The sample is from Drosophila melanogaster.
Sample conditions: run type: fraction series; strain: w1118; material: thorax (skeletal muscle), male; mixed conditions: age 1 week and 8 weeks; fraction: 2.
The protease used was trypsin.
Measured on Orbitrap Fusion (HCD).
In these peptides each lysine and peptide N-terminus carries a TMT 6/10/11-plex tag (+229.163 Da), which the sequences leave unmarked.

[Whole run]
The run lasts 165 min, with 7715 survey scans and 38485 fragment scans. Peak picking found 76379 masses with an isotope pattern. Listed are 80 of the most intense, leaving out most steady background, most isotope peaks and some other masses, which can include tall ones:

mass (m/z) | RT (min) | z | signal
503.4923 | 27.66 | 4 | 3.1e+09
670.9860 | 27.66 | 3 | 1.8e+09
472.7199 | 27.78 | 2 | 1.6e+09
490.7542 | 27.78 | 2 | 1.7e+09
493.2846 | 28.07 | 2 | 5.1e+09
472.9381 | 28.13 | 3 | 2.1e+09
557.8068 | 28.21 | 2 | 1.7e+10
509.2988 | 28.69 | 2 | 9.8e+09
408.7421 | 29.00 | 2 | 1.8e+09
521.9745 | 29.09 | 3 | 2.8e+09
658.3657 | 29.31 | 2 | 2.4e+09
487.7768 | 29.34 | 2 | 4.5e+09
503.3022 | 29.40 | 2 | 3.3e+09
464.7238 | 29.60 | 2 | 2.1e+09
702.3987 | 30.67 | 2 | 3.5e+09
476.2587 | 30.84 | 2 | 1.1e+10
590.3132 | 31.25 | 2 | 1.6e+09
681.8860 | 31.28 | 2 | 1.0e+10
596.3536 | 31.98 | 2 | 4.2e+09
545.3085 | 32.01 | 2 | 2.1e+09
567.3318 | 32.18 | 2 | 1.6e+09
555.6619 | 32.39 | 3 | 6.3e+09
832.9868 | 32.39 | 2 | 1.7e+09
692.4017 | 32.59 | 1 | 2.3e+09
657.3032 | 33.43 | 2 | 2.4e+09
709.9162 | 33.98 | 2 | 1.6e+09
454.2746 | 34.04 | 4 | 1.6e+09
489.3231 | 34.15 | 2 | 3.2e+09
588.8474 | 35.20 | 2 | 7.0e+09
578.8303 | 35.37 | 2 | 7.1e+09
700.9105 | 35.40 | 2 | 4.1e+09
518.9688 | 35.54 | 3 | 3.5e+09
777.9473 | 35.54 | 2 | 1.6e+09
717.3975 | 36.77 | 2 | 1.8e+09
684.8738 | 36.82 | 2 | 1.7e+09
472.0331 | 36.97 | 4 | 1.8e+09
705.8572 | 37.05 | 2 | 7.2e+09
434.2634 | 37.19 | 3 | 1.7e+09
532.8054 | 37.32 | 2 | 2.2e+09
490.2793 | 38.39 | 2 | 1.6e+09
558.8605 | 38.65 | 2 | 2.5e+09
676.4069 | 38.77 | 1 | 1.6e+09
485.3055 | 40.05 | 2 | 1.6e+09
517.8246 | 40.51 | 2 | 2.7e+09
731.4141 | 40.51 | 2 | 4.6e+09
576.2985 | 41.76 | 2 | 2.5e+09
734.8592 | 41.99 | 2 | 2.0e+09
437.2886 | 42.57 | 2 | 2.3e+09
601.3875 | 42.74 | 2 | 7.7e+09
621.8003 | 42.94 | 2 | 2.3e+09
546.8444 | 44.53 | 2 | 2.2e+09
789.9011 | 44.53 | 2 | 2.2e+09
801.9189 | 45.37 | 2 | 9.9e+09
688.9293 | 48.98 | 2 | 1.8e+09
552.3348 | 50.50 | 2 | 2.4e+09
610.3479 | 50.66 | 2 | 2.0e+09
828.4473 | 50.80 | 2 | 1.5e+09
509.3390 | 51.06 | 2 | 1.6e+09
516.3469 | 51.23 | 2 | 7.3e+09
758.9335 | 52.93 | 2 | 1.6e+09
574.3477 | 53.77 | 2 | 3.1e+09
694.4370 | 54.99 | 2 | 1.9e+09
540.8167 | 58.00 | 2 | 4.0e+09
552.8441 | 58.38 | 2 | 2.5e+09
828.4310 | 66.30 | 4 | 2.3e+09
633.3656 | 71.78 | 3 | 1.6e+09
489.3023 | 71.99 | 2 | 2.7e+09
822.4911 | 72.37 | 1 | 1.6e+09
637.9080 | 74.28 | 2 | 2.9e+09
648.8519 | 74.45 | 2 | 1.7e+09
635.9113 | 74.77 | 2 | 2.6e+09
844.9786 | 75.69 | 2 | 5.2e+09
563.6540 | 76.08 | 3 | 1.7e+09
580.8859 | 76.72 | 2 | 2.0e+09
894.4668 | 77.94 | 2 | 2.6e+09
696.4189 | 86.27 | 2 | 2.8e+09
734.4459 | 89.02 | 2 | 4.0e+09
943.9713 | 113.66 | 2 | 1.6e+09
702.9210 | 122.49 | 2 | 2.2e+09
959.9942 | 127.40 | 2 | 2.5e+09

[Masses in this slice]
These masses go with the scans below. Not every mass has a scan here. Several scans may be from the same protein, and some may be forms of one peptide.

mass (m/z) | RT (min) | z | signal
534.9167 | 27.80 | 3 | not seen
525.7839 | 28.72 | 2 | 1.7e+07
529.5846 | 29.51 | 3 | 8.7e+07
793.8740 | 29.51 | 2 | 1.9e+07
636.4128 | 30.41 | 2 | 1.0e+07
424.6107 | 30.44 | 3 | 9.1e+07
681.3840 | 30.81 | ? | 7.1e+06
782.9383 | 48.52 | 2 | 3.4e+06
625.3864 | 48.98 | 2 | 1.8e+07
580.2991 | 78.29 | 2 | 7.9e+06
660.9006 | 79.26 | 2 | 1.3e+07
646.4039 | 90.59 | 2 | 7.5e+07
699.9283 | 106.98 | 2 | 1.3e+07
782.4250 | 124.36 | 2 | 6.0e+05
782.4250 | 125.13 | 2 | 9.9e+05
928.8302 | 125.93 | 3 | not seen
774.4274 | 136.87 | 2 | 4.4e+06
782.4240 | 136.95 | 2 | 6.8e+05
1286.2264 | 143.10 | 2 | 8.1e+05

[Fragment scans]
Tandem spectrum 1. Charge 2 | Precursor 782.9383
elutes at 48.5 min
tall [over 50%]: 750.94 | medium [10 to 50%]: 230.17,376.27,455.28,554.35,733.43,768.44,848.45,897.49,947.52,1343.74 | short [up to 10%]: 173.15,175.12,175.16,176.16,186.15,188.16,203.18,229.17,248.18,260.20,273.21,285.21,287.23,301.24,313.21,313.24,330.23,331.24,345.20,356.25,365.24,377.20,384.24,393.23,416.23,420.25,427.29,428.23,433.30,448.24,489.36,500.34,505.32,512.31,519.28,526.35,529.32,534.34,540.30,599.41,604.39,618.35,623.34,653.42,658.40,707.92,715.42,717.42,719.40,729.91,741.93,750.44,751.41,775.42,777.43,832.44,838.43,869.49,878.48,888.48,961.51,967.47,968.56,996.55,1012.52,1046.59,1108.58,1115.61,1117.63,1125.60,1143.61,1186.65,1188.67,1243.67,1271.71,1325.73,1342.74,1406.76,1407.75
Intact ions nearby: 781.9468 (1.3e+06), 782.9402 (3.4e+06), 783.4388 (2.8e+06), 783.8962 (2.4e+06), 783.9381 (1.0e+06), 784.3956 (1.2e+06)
Match: M(+15.99)AAVVDEVEK
Probability correct: 0.99
Source protein: AT19154p (Scox, Q9VMX4)
Interpreted peaks: 750.94 is p-CH4SO²⁺, 230.17 is intact tag, 376.27 is y1, 455.28 is b3-CH4SO, 768.44 is b6-CH4SO, 554.35 is b4-CH4SO, 733.43 is y4, 947.52 is y6, 848.45 is y5, 897.49 is b7-CH4SO, 505.32 is y2, 604.39 is y3, 1188.67 is y9, 1117.63 is y8, 1046.59 is y7, 653.42 is b5-CH4SO, 384.24 is b2-CH4SO, 1125.60 is b9-CH4SO, 996.55 is b8-CH4SO, 377.20 is b1, 519.28 is b3, 618.35 is b4, 448.24 is b2, 832.44 is b6, 715.42 is y4-H2O, 717.42 is b5, 420.25 is a2

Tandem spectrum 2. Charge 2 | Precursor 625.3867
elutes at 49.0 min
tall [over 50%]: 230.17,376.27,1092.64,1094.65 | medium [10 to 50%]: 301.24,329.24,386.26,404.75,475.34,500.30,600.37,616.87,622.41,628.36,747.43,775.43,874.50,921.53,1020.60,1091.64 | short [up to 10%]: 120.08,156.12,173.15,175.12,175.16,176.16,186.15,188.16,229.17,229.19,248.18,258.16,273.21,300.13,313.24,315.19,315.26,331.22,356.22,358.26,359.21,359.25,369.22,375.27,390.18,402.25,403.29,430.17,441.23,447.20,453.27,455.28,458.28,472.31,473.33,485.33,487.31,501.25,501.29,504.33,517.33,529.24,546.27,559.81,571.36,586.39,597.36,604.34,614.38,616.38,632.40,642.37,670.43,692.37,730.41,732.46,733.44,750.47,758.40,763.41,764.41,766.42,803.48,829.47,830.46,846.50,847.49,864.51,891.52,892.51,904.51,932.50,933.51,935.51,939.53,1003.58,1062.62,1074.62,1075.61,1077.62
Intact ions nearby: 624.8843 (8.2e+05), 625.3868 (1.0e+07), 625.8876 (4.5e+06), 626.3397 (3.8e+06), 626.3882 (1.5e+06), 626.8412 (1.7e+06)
Match: VGNQFVK
Probability correct: 0.99
Source protein: Ubiquitin conjugation factor E4 B (Ube4B, Q9VK44)
Interpreted peaks: 230.17 is intact tag, 376.27 is y1, 921.53 is y6, 775.43 is b5, 301.24 is a1, 628.36 is b4, 329.24 is b1, 622.41 is y3, 475.34 is y2, 616.87 is p-NH3²⁺, 874.50 is b6, 500.30 is b3, 747.43 is a5, 600.37 is a4, 386.26 is b2, 750.47 is y4, 864.51 is y5, 846.50 is a6, 472.31 is a3, 733.44 is y4-NH3, 300.13 is internal GNQ, 447.20 is internal GNQF, 904.51 is y6-NH3, 616.38 is p-H2O²⁺, 120.08 is immonium F, 847.49 is y5-NH3, 732.46 is y4-H2O, 758.40 is b5-NH3, 390.18 is internal NQF, 359.25 is y1-NH3, 358.26 is a2

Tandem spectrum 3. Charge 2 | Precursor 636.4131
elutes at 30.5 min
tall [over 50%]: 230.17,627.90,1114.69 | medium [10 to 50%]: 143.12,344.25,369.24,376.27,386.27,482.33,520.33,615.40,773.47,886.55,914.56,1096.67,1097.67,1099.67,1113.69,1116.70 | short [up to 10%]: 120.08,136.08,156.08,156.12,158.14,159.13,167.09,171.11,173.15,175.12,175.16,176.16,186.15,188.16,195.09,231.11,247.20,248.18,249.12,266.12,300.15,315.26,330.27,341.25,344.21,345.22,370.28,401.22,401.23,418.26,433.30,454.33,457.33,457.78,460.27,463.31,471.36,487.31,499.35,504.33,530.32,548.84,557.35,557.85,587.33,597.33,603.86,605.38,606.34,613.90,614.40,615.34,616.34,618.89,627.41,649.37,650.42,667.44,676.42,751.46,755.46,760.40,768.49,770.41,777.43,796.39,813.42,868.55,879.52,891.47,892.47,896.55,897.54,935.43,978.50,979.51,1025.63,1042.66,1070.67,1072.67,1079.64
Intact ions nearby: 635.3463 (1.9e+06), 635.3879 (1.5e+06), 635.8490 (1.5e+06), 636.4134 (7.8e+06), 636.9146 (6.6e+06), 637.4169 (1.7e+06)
Match: RLPATQK
Probability correct: 0.99
Source protein: MIP06114p (CG8834-RA, C1C3H7)
Interpreted peaks: 627.90 is p-NH3²⁺, 230.17 is intact tag, 773.47 is y5, 386.27 is b1, 376.27 is y1, 886.55 is y6, 482.33 is b2-NH3, 605.38 is y3, 471.36 is a2, 499.35 is b2, 504.33 is y2, 896.55 is b6, 627.41 is p-H2O²⁺, 650.42 is b4-NH3, 868.55 is a6, 676.42 is y4, 751.46 is b5-NH3, 879.52 is b6-NH3, 667.44 is b4, 487.31 is y2-NH3, 768.49 is b5, 755.46 is y5-H2O

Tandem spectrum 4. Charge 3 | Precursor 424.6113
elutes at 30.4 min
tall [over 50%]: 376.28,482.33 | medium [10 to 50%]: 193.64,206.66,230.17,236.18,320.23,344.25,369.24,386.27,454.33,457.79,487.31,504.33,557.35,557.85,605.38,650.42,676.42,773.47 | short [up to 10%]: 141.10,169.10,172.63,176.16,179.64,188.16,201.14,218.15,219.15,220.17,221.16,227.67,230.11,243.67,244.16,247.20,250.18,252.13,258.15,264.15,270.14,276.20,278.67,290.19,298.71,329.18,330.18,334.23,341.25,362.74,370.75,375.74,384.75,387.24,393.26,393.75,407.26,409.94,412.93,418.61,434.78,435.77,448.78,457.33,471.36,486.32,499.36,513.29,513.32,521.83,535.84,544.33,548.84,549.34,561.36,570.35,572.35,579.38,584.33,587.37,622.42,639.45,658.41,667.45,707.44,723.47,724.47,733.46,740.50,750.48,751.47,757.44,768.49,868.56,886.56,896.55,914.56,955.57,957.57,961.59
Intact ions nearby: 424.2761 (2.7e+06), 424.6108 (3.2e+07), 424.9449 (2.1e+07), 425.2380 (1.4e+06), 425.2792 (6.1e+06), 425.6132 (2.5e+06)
The same neutral mass as scan 3, in a different charge state and at about the same time. The peaks in common include scan 3's b5, b6, y1, y2, y3, y4, y5 and y6.
Match: RLPATQK
Probability correct: 0.99
Source protein: MIP06114p (CG8834-RA, C1C3H7)
Interpreted peaks: 482.33 is b2-NH3, 376.28 is y1, 230.17 is intact tag, 504.33 is y2, 193.64 is b1²⁺, 605.38 is y3, 487.31 is y2-NH3, 650.42 is b4-NH3, 386.27 is b1, 773.47 is y5, 676.42 is y4, 448.78 is b6²⁺, 375.74 is b5-H2O²⁺, 579.38 is b3-NH3, 751.47 is b5-NH3, 298.71 is b3²⁺, 639.45 is a4, 244.16 is y2-NH3²⁺, 587.37 is y3-H2O, 334.23 is b4²⁺, 169.10 is internal PA, 384.75 is b5²⁺, 290.19 is b3-NH3²⁺, 486.32 is y2-H2O, 667.45 is b4, 768.49 is b5, 740.50 is a5, 141.10 is internal PA-CO, 750.48 is b5-H2O, 471.36 is a2, 896.55 is b6, 499.36 is b2, 387.24 is y5²⁺, 868.56 is a6, 418.61 is p-H2O³⁺, 252.13 is internal PAT-H2O, 230.11 is internal TQ, 270.14 is internal PAT, 250.18 is b2²⁺, 886.56 is y6, 658.41 is y4-H2O

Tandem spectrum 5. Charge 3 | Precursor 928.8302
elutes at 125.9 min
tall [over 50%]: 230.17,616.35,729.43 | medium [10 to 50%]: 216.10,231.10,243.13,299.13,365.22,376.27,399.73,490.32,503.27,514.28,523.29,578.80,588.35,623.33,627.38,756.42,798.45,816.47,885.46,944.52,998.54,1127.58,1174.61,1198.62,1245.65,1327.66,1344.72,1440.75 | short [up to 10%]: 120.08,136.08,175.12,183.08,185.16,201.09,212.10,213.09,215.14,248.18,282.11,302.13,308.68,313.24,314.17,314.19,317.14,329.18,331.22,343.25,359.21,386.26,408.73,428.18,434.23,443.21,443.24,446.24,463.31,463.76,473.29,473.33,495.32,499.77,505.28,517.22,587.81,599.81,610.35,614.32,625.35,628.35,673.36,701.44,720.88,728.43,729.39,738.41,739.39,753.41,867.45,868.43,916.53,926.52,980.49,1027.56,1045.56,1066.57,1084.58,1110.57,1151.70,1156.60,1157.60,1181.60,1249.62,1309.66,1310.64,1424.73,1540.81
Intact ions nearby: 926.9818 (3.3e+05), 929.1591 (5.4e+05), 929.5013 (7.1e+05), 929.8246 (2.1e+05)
Match: ESGLISQTEAVLEAEIEEHKN
Probability correct: 0.99
Source protein: GH08173p (AC, Q0E8E1)
Interpreted peaks: 729.43 is b5, 616.35 is b4, 230.17 is intact tag, 816.47 is b6, 627.38 is y3, 490.32 is y2, 944.52 is b7, 1245.65 is b10, 885.46 is y5, 756.42 is y4, 1174.61 is b9, 1198.62 is y8, 299.13 is internal SQT-H2O, 998.54 is y6, 503.27 is b3, 1127.58 is y7, 1327.66 is y9, 588.35 is a4, 1344.72 is b11, 216.10 is internal SQ, 1440.75 is y10, 231.10 is internal TE, 243.13 is internal LE, 798.45 is b6-H2O, 302.13 is internal TEA, 926.52 is b7-H2O, 314.19 is y3²⁺, 359.21 is b1, 1045.56 is b8, 610.35 is y3-NH3, 201.09 is internal EA, 215.14 is internal LE-CO, 1310.64 is y9-NH3, 701.44 is a5, 331.22 is a1, 473.29 is y2-NH3, 314.17 is internal LEA, 1181.60 is y8-NH3, 868.43 is y5-NH3, 1027.56 is b8-H2O, 213.09 is internal TE-H2O, 443.21 is internal LEAE, 916.53 is a7, 738.41 is y4-H2O, 499.77 is y6²⁺, 434.23 is y5-H2O²⁺, 739.39 is y4-NH3, 317.14 is internal SQT, 599.81 is y8²⁺, 720.88 is y10²⁺, 495.32 is internal HK, 867.45 is y5-H2O, 329.18 is internal ISQ, 753.41 is internal EEHK, 183.08 is internal EA-H2O, 443.24 is y5²⁺, 446.24 is b2, 1309.66 is y9-H2O, 1156.60 is b9-H2O

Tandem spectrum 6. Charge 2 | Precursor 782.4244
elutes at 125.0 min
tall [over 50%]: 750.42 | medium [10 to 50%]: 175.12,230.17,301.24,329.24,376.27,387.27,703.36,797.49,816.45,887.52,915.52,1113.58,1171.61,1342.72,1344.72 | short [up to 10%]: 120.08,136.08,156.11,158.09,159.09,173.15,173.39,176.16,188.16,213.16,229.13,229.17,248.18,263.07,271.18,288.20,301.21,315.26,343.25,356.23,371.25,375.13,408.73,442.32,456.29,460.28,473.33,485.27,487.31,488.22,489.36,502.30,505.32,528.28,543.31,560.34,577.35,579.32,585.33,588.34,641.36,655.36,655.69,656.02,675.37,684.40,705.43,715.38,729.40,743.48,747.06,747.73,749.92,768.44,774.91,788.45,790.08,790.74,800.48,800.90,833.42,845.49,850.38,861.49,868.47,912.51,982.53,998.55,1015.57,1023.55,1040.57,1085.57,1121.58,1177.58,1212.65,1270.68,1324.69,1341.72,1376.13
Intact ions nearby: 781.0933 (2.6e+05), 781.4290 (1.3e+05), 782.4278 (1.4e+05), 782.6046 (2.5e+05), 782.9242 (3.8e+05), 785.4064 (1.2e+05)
Match: VMQDLVM(+15.99)DVLR
Probability correct: 0.99
Source protein: Coatomer subunit beta (betaCOP, P45437)
Interpreted peaks: 750.42 is p-CH4SO²⁺, 230.17 is intact tag, 703.36 is b4, 387.27 is y3, 175.12 is y1, 1171.61 is y10-CH4SO, 1113.58 is b8-CH4SO, 301.24 is a1, 816.45 is b5, 329.24 is b1, 797.49 is y7-CH4SO, 887.52 is a6, 915.52 is b6, 460.28 is b2, 1040.57 is y9-CH4SO, 912.51 is y8-CH4SO, 1212.65 is b9-CH4SO, 588.34 is b3, 998.55 is b7-CH4SO, 502.30 is y4, 288.20 is y2, 158.09 is y1-NH3, 1177.58 is b8, 788.45 is a5, 585.33 is y5-CH4SO, 684.40 is y6-CH4SO, 560.34 is a3, 375.13 is internal MQD, 271.18 is y2-NH3, 488.22 is internal MQDL, 675.37 is a4, 485.27 is y4-NH3, 861.49 is y7

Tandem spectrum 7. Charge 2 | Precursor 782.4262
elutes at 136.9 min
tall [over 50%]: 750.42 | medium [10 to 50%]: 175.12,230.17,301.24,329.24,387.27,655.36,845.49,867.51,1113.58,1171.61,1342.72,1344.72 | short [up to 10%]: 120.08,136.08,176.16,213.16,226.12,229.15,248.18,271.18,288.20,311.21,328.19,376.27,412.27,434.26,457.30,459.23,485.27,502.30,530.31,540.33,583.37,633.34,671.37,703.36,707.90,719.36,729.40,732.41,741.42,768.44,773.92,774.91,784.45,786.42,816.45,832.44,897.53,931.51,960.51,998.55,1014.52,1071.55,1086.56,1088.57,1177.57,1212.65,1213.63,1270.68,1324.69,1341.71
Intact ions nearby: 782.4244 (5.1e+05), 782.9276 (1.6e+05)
The same precursor as scan 6, but 12 min later. A modification may sit on another residue here, which would move the fragments between the two sites. The peaks in common include that scan's b1, b8, y1, y2, y3 and y4.
Match: VM(+15.99)QDLVMDVLR
Probability correct: 0.99
Source protein: Coatomer subunit beta (betaCOP, P45437)
Interpreted peaks: 750.42 is p-CH4SO²⁺, 301.24 is a1, 230.17 is intact tag, 387.27 is y3, 175.12 is y1, 845.49 is y7, 1113.58 is b8-CH4SO, 1171.61 is y10-CH4SO, 655.36 is b4-CH4SO, 329.24 is b1, 867.51 is b6-CH4SO, 768.44 is b5-CH4SO, 1177.57 is b8, 832.44 is b5, 271.18 is y2-NH3, 719.36 is b4, 998.55 is b7-CH4SO, 1212.65 is b9-CH4SO, 960.51 is y8, 732.41 is y6, 1088.57 is y9, 931.51 is b6, 502.30 is y4, 412.27 is b2-CH4SO, 288.20 is y2, 540.33 is b3-CH4SO, 633.34 is y5, 1071.55 is y9-NH3, 773.92 is p-NH3²⁺, 485.27 is y4-NH3, 459.23 is internal DLVM, 328.19 is internal DLV

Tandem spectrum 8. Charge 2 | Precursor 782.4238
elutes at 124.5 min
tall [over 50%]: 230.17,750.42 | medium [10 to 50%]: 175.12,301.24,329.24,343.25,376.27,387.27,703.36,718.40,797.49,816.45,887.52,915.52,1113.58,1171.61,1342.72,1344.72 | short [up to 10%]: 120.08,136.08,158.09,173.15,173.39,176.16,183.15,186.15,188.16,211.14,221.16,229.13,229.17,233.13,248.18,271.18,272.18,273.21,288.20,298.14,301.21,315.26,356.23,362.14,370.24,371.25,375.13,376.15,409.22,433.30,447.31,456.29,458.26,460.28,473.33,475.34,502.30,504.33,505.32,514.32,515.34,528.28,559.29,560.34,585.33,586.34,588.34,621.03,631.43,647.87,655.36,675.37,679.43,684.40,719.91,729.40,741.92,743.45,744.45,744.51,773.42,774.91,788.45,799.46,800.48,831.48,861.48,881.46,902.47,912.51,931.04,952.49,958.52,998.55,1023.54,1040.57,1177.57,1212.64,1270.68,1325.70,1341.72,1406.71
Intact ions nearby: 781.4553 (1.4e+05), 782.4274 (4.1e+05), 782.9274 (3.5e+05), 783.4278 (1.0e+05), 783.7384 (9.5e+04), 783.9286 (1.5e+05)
The same precursor as scan 6. Shared peaks include scan 6's b5, b6, b8, y1, y2, y3, y4 and y7.
Match: VMQDLVM(+15.99)DVLR
Probability correct: 0.99
Source protein: Coatomer subunit beta (betaCOP, P45437)
Interpreted peaks: 750.42 is p-CH4SO²⁺, 230.17 is intact tag, 703.36 is b4, 387.27 is y3, 175.12 is y1, 329.24 is b1, 816.45 is b5, 1113.58 is b8-CH4SO, 301.24 is a1, 797.49 is y7-CH4SO, 1171.61 is y10-CH4SO, 887.52 is a6, 915.52 is b6, 460.28 is b2, 1040.57 is y9-CH4SO, 912.51 is y8-CH4SO, 588.34 is b3, 271.18 is y2-NH3, 502.30 is y4, 288.20 is y2, 1177.57 is b8, 375.13 is internal MQD, 158.09 is y1-NH3, 998.55 is b7-CH4SO, 585.33 is y5-CH4SO, 675.37 is a4, 1212.64 is b9-CH4SO, 788.45 is a5, 773.42 is p-H2O²⁺, 861.48 is y7, 370.24 is y3-NH3, 362.14 is internal VM(+15.99)D, 560.34 is a3, 684.40 is y6-CH4SO

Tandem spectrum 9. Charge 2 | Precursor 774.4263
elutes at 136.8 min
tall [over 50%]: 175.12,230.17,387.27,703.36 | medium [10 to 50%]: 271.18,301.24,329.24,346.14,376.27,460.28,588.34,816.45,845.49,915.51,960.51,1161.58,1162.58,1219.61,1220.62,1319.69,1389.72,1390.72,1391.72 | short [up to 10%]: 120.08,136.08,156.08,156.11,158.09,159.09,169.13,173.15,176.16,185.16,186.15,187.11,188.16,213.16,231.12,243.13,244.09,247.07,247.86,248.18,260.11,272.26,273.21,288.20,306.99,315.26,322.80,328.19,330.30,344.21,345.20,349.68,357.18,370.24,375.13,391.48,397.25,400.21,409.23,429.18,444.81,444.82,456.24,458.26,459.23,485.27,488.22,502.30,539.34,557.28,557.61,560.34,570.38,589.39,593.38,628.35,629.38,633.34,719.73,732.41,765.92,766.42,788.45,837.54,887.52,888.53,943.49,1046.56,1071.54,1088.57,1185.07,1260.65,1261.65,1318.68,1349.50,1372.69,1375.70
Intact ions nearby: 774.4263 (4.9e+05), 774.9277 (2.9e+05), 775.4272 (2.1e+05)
Against scan 8, this peptide measures about 16.00 Da lighter. Recurring here: that scan's b3, b4, b5, b6, y1, y2, y3 and y4. Shifted by that mass: that scan's b8 to 1161.58, y7 to 845.49.
Match: VMQDLVMDVLR
Probability correct: 0.99
Source protein: Coatomer subunit beta (betaCOP, P45437)
Interpreted peaks: 230.17 is intact tag, 387.27 is y3, 703.36 is b4, 175.12 is y1, 301.24 is a1, 329.24 is b1, 816.45 is b5, 1162.58 is b8 isotope, 845.49 is y7, 1220.62 is y10 isotope, 1161.58 is b8, 1219.61 is y10, 915.51 is b6, 271.18 is y2-NH3, 460.28 is b2, 588.34 is b3, 960.51 is y8, 346.14 is internal VMD, 288.20 is y2, 1261.65 is b9 isotope, 158.09 is y1-NH3, 375.13 is internal MQD, 633.34 is y5, 1046.56 is b7, 1088.57 is y9, 732.41 is y6, 185.16 is internal LV-CO, 370.24 is y3-NH3, 247.07 is internal MD, 1260.65 is b9, 502.30 is y4, 766.42 is p-NH3²⁺ isotope, 485.27 is y4-NH3, 488.22 is internal MQDL, 765.92 is p-NH3²⁺, 788.45 is a5, 943.49 is y8-NH3, 213.16 is internal LV, 244.09 is internal QD, 887.52 is a6, 456.24 is internal QDLV, 1071.54 is y9-NH3, 328.19 is internal DLV, 459.23 is internal DLVM, 357.18 is internal QDL, 260.11 is internal MQ, 560.34 is a3, 231.12 is internal VM

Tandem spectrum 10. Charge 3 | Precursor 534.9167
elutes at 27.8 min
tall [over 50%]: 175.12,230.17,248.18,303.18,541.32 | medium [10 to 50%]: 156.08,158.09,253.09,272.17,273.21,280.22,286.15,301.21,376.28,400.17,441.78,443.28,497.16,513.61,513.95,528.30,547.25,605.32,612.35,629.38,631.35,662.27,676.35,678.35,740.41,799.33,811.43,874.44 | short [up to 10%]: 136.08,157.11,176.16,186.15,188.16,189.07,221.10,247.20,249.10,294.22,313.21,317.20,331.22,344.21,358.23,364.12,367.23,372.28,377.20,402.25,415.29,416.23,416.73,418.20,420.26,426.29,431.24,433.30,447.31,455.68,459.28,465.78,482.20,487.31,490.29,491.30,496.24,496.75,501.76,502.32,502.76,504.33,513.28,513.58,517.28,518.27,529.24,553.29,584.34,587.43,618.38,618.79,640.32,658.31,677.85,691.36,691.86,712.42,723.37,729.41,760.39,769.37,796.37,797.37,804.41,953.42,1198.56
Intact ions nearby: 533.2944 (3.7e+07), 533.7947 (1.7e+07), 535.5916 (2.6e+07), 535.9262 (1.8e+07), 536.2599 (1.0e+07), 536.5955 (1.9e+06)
Match: M(+15.99)LDAQHDEDQR
Probability correct: 0.99
Source protein: Coatomer subunit beta (betaCOP, P45437)
Interpreted peaks: 303.18 is y2, 230.17 is intact tag, 175.12 is y1, 541.32 is b3-CH4SO, 662.27 is y5, 740.41 is b5-CH4SO, 612.35 is b4-CH4SO, 799.33 is y6, 605.32 is b3, 547.25 is y4, 400.17 is y6²⁺, 497.16 is internal HDED, 158.09 is y1-NH3, 286.15 is y2-NH3, 676.35 is b4, 804.41 is b5, 377.20 is b1, 426.29 is b2-CH4SO, 157.11 is y1-H2O, 418.20 is y3, 529.24 is p-NH3³⁺, 513.58 is p-CH4SO³⁺, 490.29 is b2, 455.68 is y7-NH3²⁺

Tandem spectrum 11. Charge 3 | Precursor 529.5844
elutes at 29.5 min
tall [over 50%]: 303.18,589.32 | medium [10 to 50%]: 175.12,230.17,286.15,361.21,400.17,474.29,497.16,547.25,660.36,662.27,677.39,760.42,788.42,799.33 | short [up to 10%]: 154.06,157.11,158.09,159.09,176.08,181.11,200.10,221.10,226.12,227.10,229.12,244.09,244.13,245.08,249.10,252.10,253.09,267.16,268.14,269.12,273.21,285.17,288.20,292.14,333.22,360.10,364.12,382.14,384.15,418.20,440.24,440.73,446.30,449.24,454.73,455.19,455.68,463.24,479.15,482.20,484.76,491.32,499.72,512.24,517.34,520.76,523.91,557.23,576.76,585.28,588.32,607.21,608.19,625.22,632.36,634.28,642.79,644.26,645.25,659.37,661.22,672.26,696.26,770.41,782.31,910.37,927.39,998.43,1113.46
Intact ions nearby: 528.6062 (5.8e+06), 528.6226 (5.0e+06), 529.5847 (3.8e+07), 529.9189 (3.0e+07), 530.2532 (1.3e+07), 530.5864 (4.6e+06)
Compared with scan 10, the neutral mass is about 16.00 Da lighter. Shared peaks include scan 10's y1, y2, y3, y4, y5, y6 and y6²⁺. Shifted by that mass: scan 10's b1 to 361.21, b2 to 474.29, b3 to 589.32, b4 to 660.36, b5 to 788.42.
Match: MLDAQHDEDQR
Probability correct: 0.99
Source protein: Coatomer subunit beta (betaCOP, P45437)
Interpreted peaks: 589.32 is b3, 303.18 is y2, 662.27 is y5, 660.36 is b4, 788.42 is b5, 799.33 is y6, 547.25 is y4, 361.21 is b1, 474.29 is b2, 175.12 is y1, 760.42 is a5, 230.17 is intact tag, 497.16 is internal HDED, 400.17 is y6²⁺, 286.15 is y2-NH3, 253.09 is internal HD, 520.76 is b7²⁺, 333.22 is a1, 418.20 is y3, 642.79 is b9²⁺, 285.17 is y2-H2O, 364.12 is internal HDE-H2O, 632.36 is a4, 512.24 is b7-NH3²⁺, 910.37 is y7-NH3, 634.28 is b9-NH3²⁺, 455.68 is y7-NH3²⁺, 158.09 is y1-NH3, 463.24 is b6²⁺, 446.30 is a2, 454.73 is b6-NH3²⁺, 645.25 is y5-NH3, 245.08 is internal DE, 585.28 is b8²⁺, 382.14 is internal HDE, 523.91 is p-NH3³⁺, 782.31 is y6-NH3, 455.19 is y7-H2O²⁺, 644.26 is y5-H2O, 360.10 is internal DED, 157.11 is y1-H2O, 927.39 is y7, 244.09 is internal DQ, 998.43 is y8, 1113.46 is y9, 229.12 is internal LD, 576.76 is b8-NH3²⁺, 770.41 is b5-H2O, 499.72 is y8²⁺, 557.23 is y9²⁺, 200.10 is internal AQ

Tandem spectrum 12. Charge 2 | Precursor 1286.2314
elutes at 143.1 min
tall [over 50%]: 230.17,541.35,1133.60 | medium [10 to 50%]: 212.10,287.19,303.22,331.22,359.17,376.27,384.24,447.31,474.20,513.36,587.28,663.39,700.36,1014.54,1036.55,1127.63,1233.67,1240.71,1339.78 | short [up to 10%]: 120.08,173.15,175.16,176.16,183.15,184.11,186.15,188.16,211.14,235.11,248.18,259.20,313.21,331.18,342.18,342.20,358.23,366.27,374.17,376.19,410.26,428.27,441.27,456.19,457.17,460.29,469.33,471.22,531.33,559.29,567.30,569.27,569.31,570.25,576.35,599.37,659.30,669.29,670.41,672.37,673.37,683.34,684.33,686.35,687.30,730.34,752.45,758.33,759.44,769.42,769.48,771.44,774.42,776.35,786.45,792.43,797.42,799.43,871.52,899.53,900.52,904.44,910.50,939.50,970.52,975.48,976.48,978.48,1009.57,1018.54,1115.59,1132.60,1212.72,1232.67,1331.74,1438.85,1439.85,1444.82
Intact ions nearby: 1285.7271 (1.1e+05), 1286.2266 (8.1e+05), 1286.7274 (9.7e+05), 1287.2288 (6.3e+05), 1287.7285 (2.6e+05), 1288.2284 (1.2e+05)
Match: TPIPNFDLLVVPPFESEAK
Probability correct: 0.99
Source protein: non-specific serine/threonine protein kinase (Nak, Q9U485)
Interpreted peaks: 1133.60 is y8, 541.35 is b3, 230.17 is intact tag, 331.22 is b1, 513.36 is a3, 474.20 is internal PNFD, 1014.54 is b7, 447.31 is y2, 376.27 is y1, 1036.55 is y7, 303.22 is a1, 663.39 is y4, 587.28 is internal PNFDL, 700.36 is internal PNFDLL, 1240.71 is b9, 1127.63 is b8, 212.10 is internal PN, 1233.67 is y9 isotope, 359.17 is internal PNF, 1339.78 is b10, 1232.67 is y9, 1115.59 is y8-H2O, 576.35 is y3, 687.30 is internal PPFESE, 752.45 is b5, 471.22 is internal PPFE, 939.50 is y6, 792.43 is y5, 428.27 is b2, 684.33 is internal PIPNFD, 1439.85 is b11 isotope, 1438.85 is b11, 342.20 is internal DLL, 183.15 is internal PI-CO, 1331.74 is y10, 120.08 is immonium F, 211.14 is internal PI, 910.50 is y14²⁺, 410.26 is b2-H2O, 569.31 is internal PIPNF, 1018.54 is y7-H2O, 184.11 is internal PN-CO, 1212.72 is a9, 342.18 is internal PPF, 374.17 is internal PFE, 1444.82 is y11, 441.27 is internal DLLV, 376.19 is internal FDL, 774.42 is y5-H2O

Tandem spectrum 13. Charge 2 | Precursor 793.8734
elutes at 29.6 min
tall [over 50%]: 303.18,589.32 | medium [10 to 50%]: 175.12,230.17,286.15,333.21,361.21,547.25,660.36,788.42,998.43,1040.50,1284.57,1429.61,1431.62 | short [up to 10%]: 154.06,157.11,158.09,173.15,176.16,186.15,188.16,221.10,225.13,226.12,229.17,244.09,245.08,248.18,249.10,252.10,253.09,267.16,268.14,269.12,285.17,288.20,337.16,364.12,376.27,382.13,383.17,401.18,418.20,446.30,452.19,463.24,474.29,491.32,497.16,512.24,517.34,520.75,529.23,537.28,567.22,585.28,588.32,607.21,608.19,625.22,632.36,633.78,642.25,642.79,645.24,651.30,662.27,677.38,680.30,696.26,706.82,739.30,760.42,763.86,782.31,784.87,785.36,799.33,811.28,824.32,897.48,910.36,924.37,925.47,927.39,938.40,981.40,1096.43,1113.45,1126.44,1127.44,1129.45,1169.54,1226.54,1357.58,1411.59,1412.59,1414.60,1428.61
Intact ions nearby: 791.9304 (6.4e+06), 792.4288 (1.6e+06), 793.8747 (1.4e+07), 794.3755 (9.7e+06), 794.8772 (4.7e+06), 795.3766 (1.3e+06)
The same neutral mass as scan 11, at another charge and at about the same time. The peaks in common include scan 11's y2, y3, y4, y5, y6, y7, y8 and y9.
Match: MLDAQHDEDQR
Probability correct: 0.99
Source protein: Coatomer subunit beta (betaCOP, P45437)
Interpreted peaks: 303.18 is y2, 589.32 is b3, 230.17 is intact tag, 998.43 is y8, 788.42 is b5, 361.21 is b1, 547.25 is y4, 660.36 is b4, 175.12 is y1, 333.21 is a1, 1284.57 is b9, 286.15 is y2-NH3, 1040.50 is b7, 474.29 is b2, 760.42 is a5, 1226.54 is y10, 1113.45 is y9, 520.75 is b7²⁺, 799.33 is y6, 642.79 is b9²⁺, 662.27 is y5, 253.09 is internal HD, 497.16 is internal HDED, 418.20 is y3, 285.17 is y2-H2O, 925.47 is b6, 446.30 is a2, 897.48 is a6, 1169.54 is b8, 452.19 is internal DAQH, 585.28 is b8²⁺, 364.12 is internal HDE-H2O, 927.39 is y7, 785.36 is p-NH3²⁺, 382.13 is internal HDE, 463.24 is b6²⁺, 158.09 is y1-NH3, 981.40 is y8-NH3, 529.23 is y4-H2O, 157.11 is y1-H2O, 706.82 is b10²⁺, 782.31 is y6-NH3, 401.18 is y3-NH3, 1096.43 is y9-NH3, 632.36 is a4, 645.24 is y5-NH3, 784.87 is p-H2O²⁺, 512.24 is b7-NH3²⁺, 337.16 is internal AQH, 244.09 is internal DQ, 910.36 is y7-NH3, 633.78 is b9-H2O²⁺, 245.08 is internal DE

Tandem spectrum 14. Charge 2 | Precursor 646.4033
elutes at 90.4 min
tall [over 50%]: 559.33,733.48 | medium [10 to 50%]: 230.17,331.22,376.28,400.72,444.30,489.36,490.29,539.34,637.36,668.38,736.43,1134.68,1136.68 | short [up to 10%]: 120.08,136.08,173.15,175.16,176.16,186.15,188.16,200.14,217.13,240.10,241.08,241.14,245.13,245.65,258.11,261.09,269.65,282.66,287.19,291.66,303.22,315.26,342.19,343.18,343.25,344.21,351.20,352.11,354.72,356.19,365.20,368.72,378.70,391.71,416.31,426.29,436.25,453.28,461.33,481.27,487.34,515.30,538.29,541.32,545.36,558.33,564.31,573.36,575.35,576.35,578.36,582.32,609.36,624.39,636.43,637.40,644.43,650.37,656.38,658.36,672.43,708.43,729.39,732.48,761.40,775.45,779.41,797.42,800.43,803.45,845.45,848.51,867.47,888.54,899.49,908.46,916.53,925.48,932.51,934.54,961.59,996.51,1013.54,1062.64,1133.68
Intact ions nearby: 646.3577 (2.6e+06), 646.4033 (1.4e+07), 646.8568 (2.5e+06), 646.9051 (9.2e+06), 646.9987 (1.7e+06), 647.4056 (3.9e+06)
Match: TLDPFLK
Probability correct: 0.99
Source protein: RE65032p (Q6AWP5)
Interpreted peaks: 733.48 is y4, 559.33 is b3, 230.17 is intact tag, 376.28 is y1, 331.22 is b1, 489.36 is y2, 444.30 is b2, 120.08 is immonium F, 303.22 is a1, 848.51 is y5, 803.45 is b5, 636.43 is y3, 916.53 is b6, 426.29 is b2-H2O, 961.59 is y6, 416.31 is a2, 775.45 is a5, 245.13 is internal PF, 888.54 is a6, 637.40 is p-H2O²⁺, 217.13 is internal PF-CO, 541.32 is b3-H2O, 656.38 is b4

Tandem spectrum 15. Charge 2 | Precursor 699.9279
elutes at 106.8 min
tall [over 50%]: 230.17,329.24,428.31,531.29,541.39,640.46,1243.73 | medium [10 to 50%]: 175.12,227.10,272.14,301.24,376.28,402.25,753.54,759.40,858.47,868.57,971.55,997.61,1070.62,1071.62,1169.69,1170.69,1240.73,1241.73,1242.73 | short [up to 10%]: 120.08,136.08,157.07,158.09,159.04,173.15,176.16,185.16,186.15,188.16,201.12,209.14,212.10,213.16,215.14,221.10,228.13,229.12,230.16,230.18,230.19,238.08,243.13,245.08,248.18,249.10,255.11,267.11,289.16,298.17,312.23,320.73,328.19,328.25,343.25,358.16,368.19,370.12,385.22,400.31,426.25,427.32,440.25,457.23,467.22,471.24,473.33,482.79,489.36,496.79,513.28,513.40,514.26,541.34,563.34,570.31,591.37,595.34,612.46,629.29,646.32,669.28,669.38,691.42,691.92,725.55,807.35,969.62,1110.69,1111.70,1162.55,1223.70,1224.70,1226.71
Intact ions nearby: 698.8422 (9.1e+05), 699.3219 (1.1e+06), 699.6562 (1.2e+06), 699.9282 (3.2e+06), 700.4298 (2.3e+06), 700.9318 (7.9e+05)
Match: VVLVIDELNR
Probability correct: 0.99
Source protein: Elongator complex protein 5 (Elp5, Q24050)
Interpreted peaks: 230.17 is intact tag, 531.29 is y4, 329.24 is b1, 541.39 is b3, 640.46 is b4, 428.31 is b2, 301.24 is a1, 175.12 is y1, 868.57 is b6, 1071.62 is y9 isotope, 1070.62 is y9, 971.55 is y8, 402.25 is y3, 997.61 is b7, 272.14 is y2-NH3, 858.47 is y7, 759.40 is y6, 753.54 is b5, 213.16 is internal VL, 358.16 is internal IDE, 646.32 is y5, 245.08 is internal DE, 289.16 is y2, 400.31 is a2, 229.12 is internal ID, 158.09 is y1-NH3, 691.92 is p-NH3²⁺ isotope, 312.23 is internal VLV, 385.22 is y3-NH3, 513.28 is y4-H2O, 691.42 is p-NH3²⁺, 185.16 is internal VL-CO, 514.26 is y4-NH3, 629.29 is y5-NH3, 328.19 is internal VID, 513.40 is a3, 612.46 is a4, 457.23 is internal VIDE, 969.62 is a7, 1111.70 is b8 isotope, 243.13 is internal EL, 228.13 is internal LN, 471.24 is internal IDEL, 215.14 is internal EL-CO, 1110.69 is b8, 201.12 is internal ID-CO, 725.55 is a5

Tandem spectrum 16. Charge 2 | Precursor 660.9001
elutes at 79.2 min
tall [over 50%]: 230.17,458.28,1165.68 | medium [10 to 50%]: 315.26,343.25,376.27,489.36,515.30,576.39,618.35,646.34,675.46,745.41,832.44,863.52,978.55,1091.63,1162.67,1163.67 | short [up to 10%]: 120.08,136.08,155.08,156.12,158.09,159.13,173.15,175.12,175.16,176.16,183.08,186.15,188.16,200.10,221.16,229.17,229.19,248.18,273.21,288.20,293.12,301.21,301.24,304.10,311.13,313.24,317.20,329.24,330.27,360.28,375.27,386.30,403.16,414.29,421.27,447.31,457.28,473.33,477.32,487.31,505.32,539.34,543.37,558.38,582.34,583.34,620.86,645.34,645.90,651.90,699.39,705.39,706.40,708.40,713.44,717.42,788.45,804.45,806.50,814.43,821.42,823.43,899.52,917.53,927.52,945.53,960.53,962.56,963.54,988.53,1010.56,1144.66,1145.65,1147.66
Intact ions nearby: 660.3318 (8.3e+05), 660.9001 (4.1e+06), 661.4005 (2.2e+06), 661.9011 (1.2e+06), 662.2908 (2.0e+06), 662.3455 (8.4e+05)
Match: IDGMVSLK
Probability correct: 0.99
Source protein: MIP01221p (SC35-RB, C1C547)
Interpreted peaks: 230.17 is intact tag, 458.28 is b2, 376.27 is y1, 863.52 is y6, 576.39 is y3, 646.34 is b4, 978.55 is y7, 745.41 is b5, 315.26 is a1, 343.25 is b1, 832.44 is b6, 675.46 is y4, 489.36 is y2, 618.35 is a4, 515.30 is b3, 945.53 is b7, 814.43 is b6-H2O, 717.42 is a5, 651.90 is p-H2O²⁺, 806.50 is y5, 927.52 is b7-H2O, 917.53 is a7, 804.45 is a6, 304.10 is internal DGM, 558.38 is y3-H2O, 487.31 is a3, 403.16 is internal DGMV, 960.53 is y7-H2O

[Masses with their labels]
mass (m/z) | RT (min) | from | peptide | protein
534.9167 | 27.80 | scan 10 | M(+15.99)LDAQHDEDQR | betaCOP
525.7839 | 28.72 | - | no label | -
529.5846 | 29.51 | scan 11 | MLDAQHDEDQR | betaCOP
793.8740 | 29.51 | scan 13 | MLDAQHDEDQR | betaCOP
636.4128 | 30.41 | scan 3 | RLPATQK | MIP06114p (C1C3H7)
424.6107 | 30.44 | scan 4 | RLPATQK | MIP06114p (C1C3H7)
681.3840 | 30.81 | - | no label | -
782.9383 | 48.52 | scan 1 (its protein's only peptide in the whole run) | M(+15.99)AAVVDEVEK | Scox (rests on one peptide)
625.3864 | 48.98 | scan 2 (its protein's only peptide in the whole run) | VGNQFVK | Ube4B (rests on one peptide)
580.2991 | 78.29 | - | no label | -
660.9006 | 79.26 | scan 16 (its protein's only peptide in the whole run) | IDGMVSLK | SC35-RB (rests on one peptide)
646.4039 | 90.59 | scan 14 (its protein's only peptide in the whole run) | TLDPFLK | RE65032p (Q6AWP5) (rests on one peptide)
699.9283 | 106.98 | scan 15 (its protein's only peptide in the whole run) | VVLVIDELNR | Elp5 (rests on one peptide)
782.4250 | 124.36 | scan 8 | VMQDLVM(+15.99)DVLR | betaCOP
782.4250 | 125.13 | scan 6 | VMQDLVM(+15.99)DVLR | betaCOP
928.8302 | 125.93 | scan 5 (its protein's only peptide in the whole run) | ESGLISQTEAVLEAEIEEHKN | GH08173p (Q0E8E1) (rests on one peptide)
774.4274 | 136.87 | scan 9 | VMQDLVMDVLR | betaCOP
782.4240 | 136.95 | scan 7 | VM(+15.99)QDLVMDVLR | betaCOP
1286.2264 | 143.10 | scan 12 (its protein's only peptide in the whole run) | TPIPNFDLLVVPPFESEAK | Nak (rests on one peptide)

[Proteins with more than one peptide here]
- Scans 6, 7, 8, 9, 10, 11 and 13: 2 peptides of Coatomer subunit beta (betaCOP, P45437). These scans cover residues 315-325 and 654-664 of its 964 residues.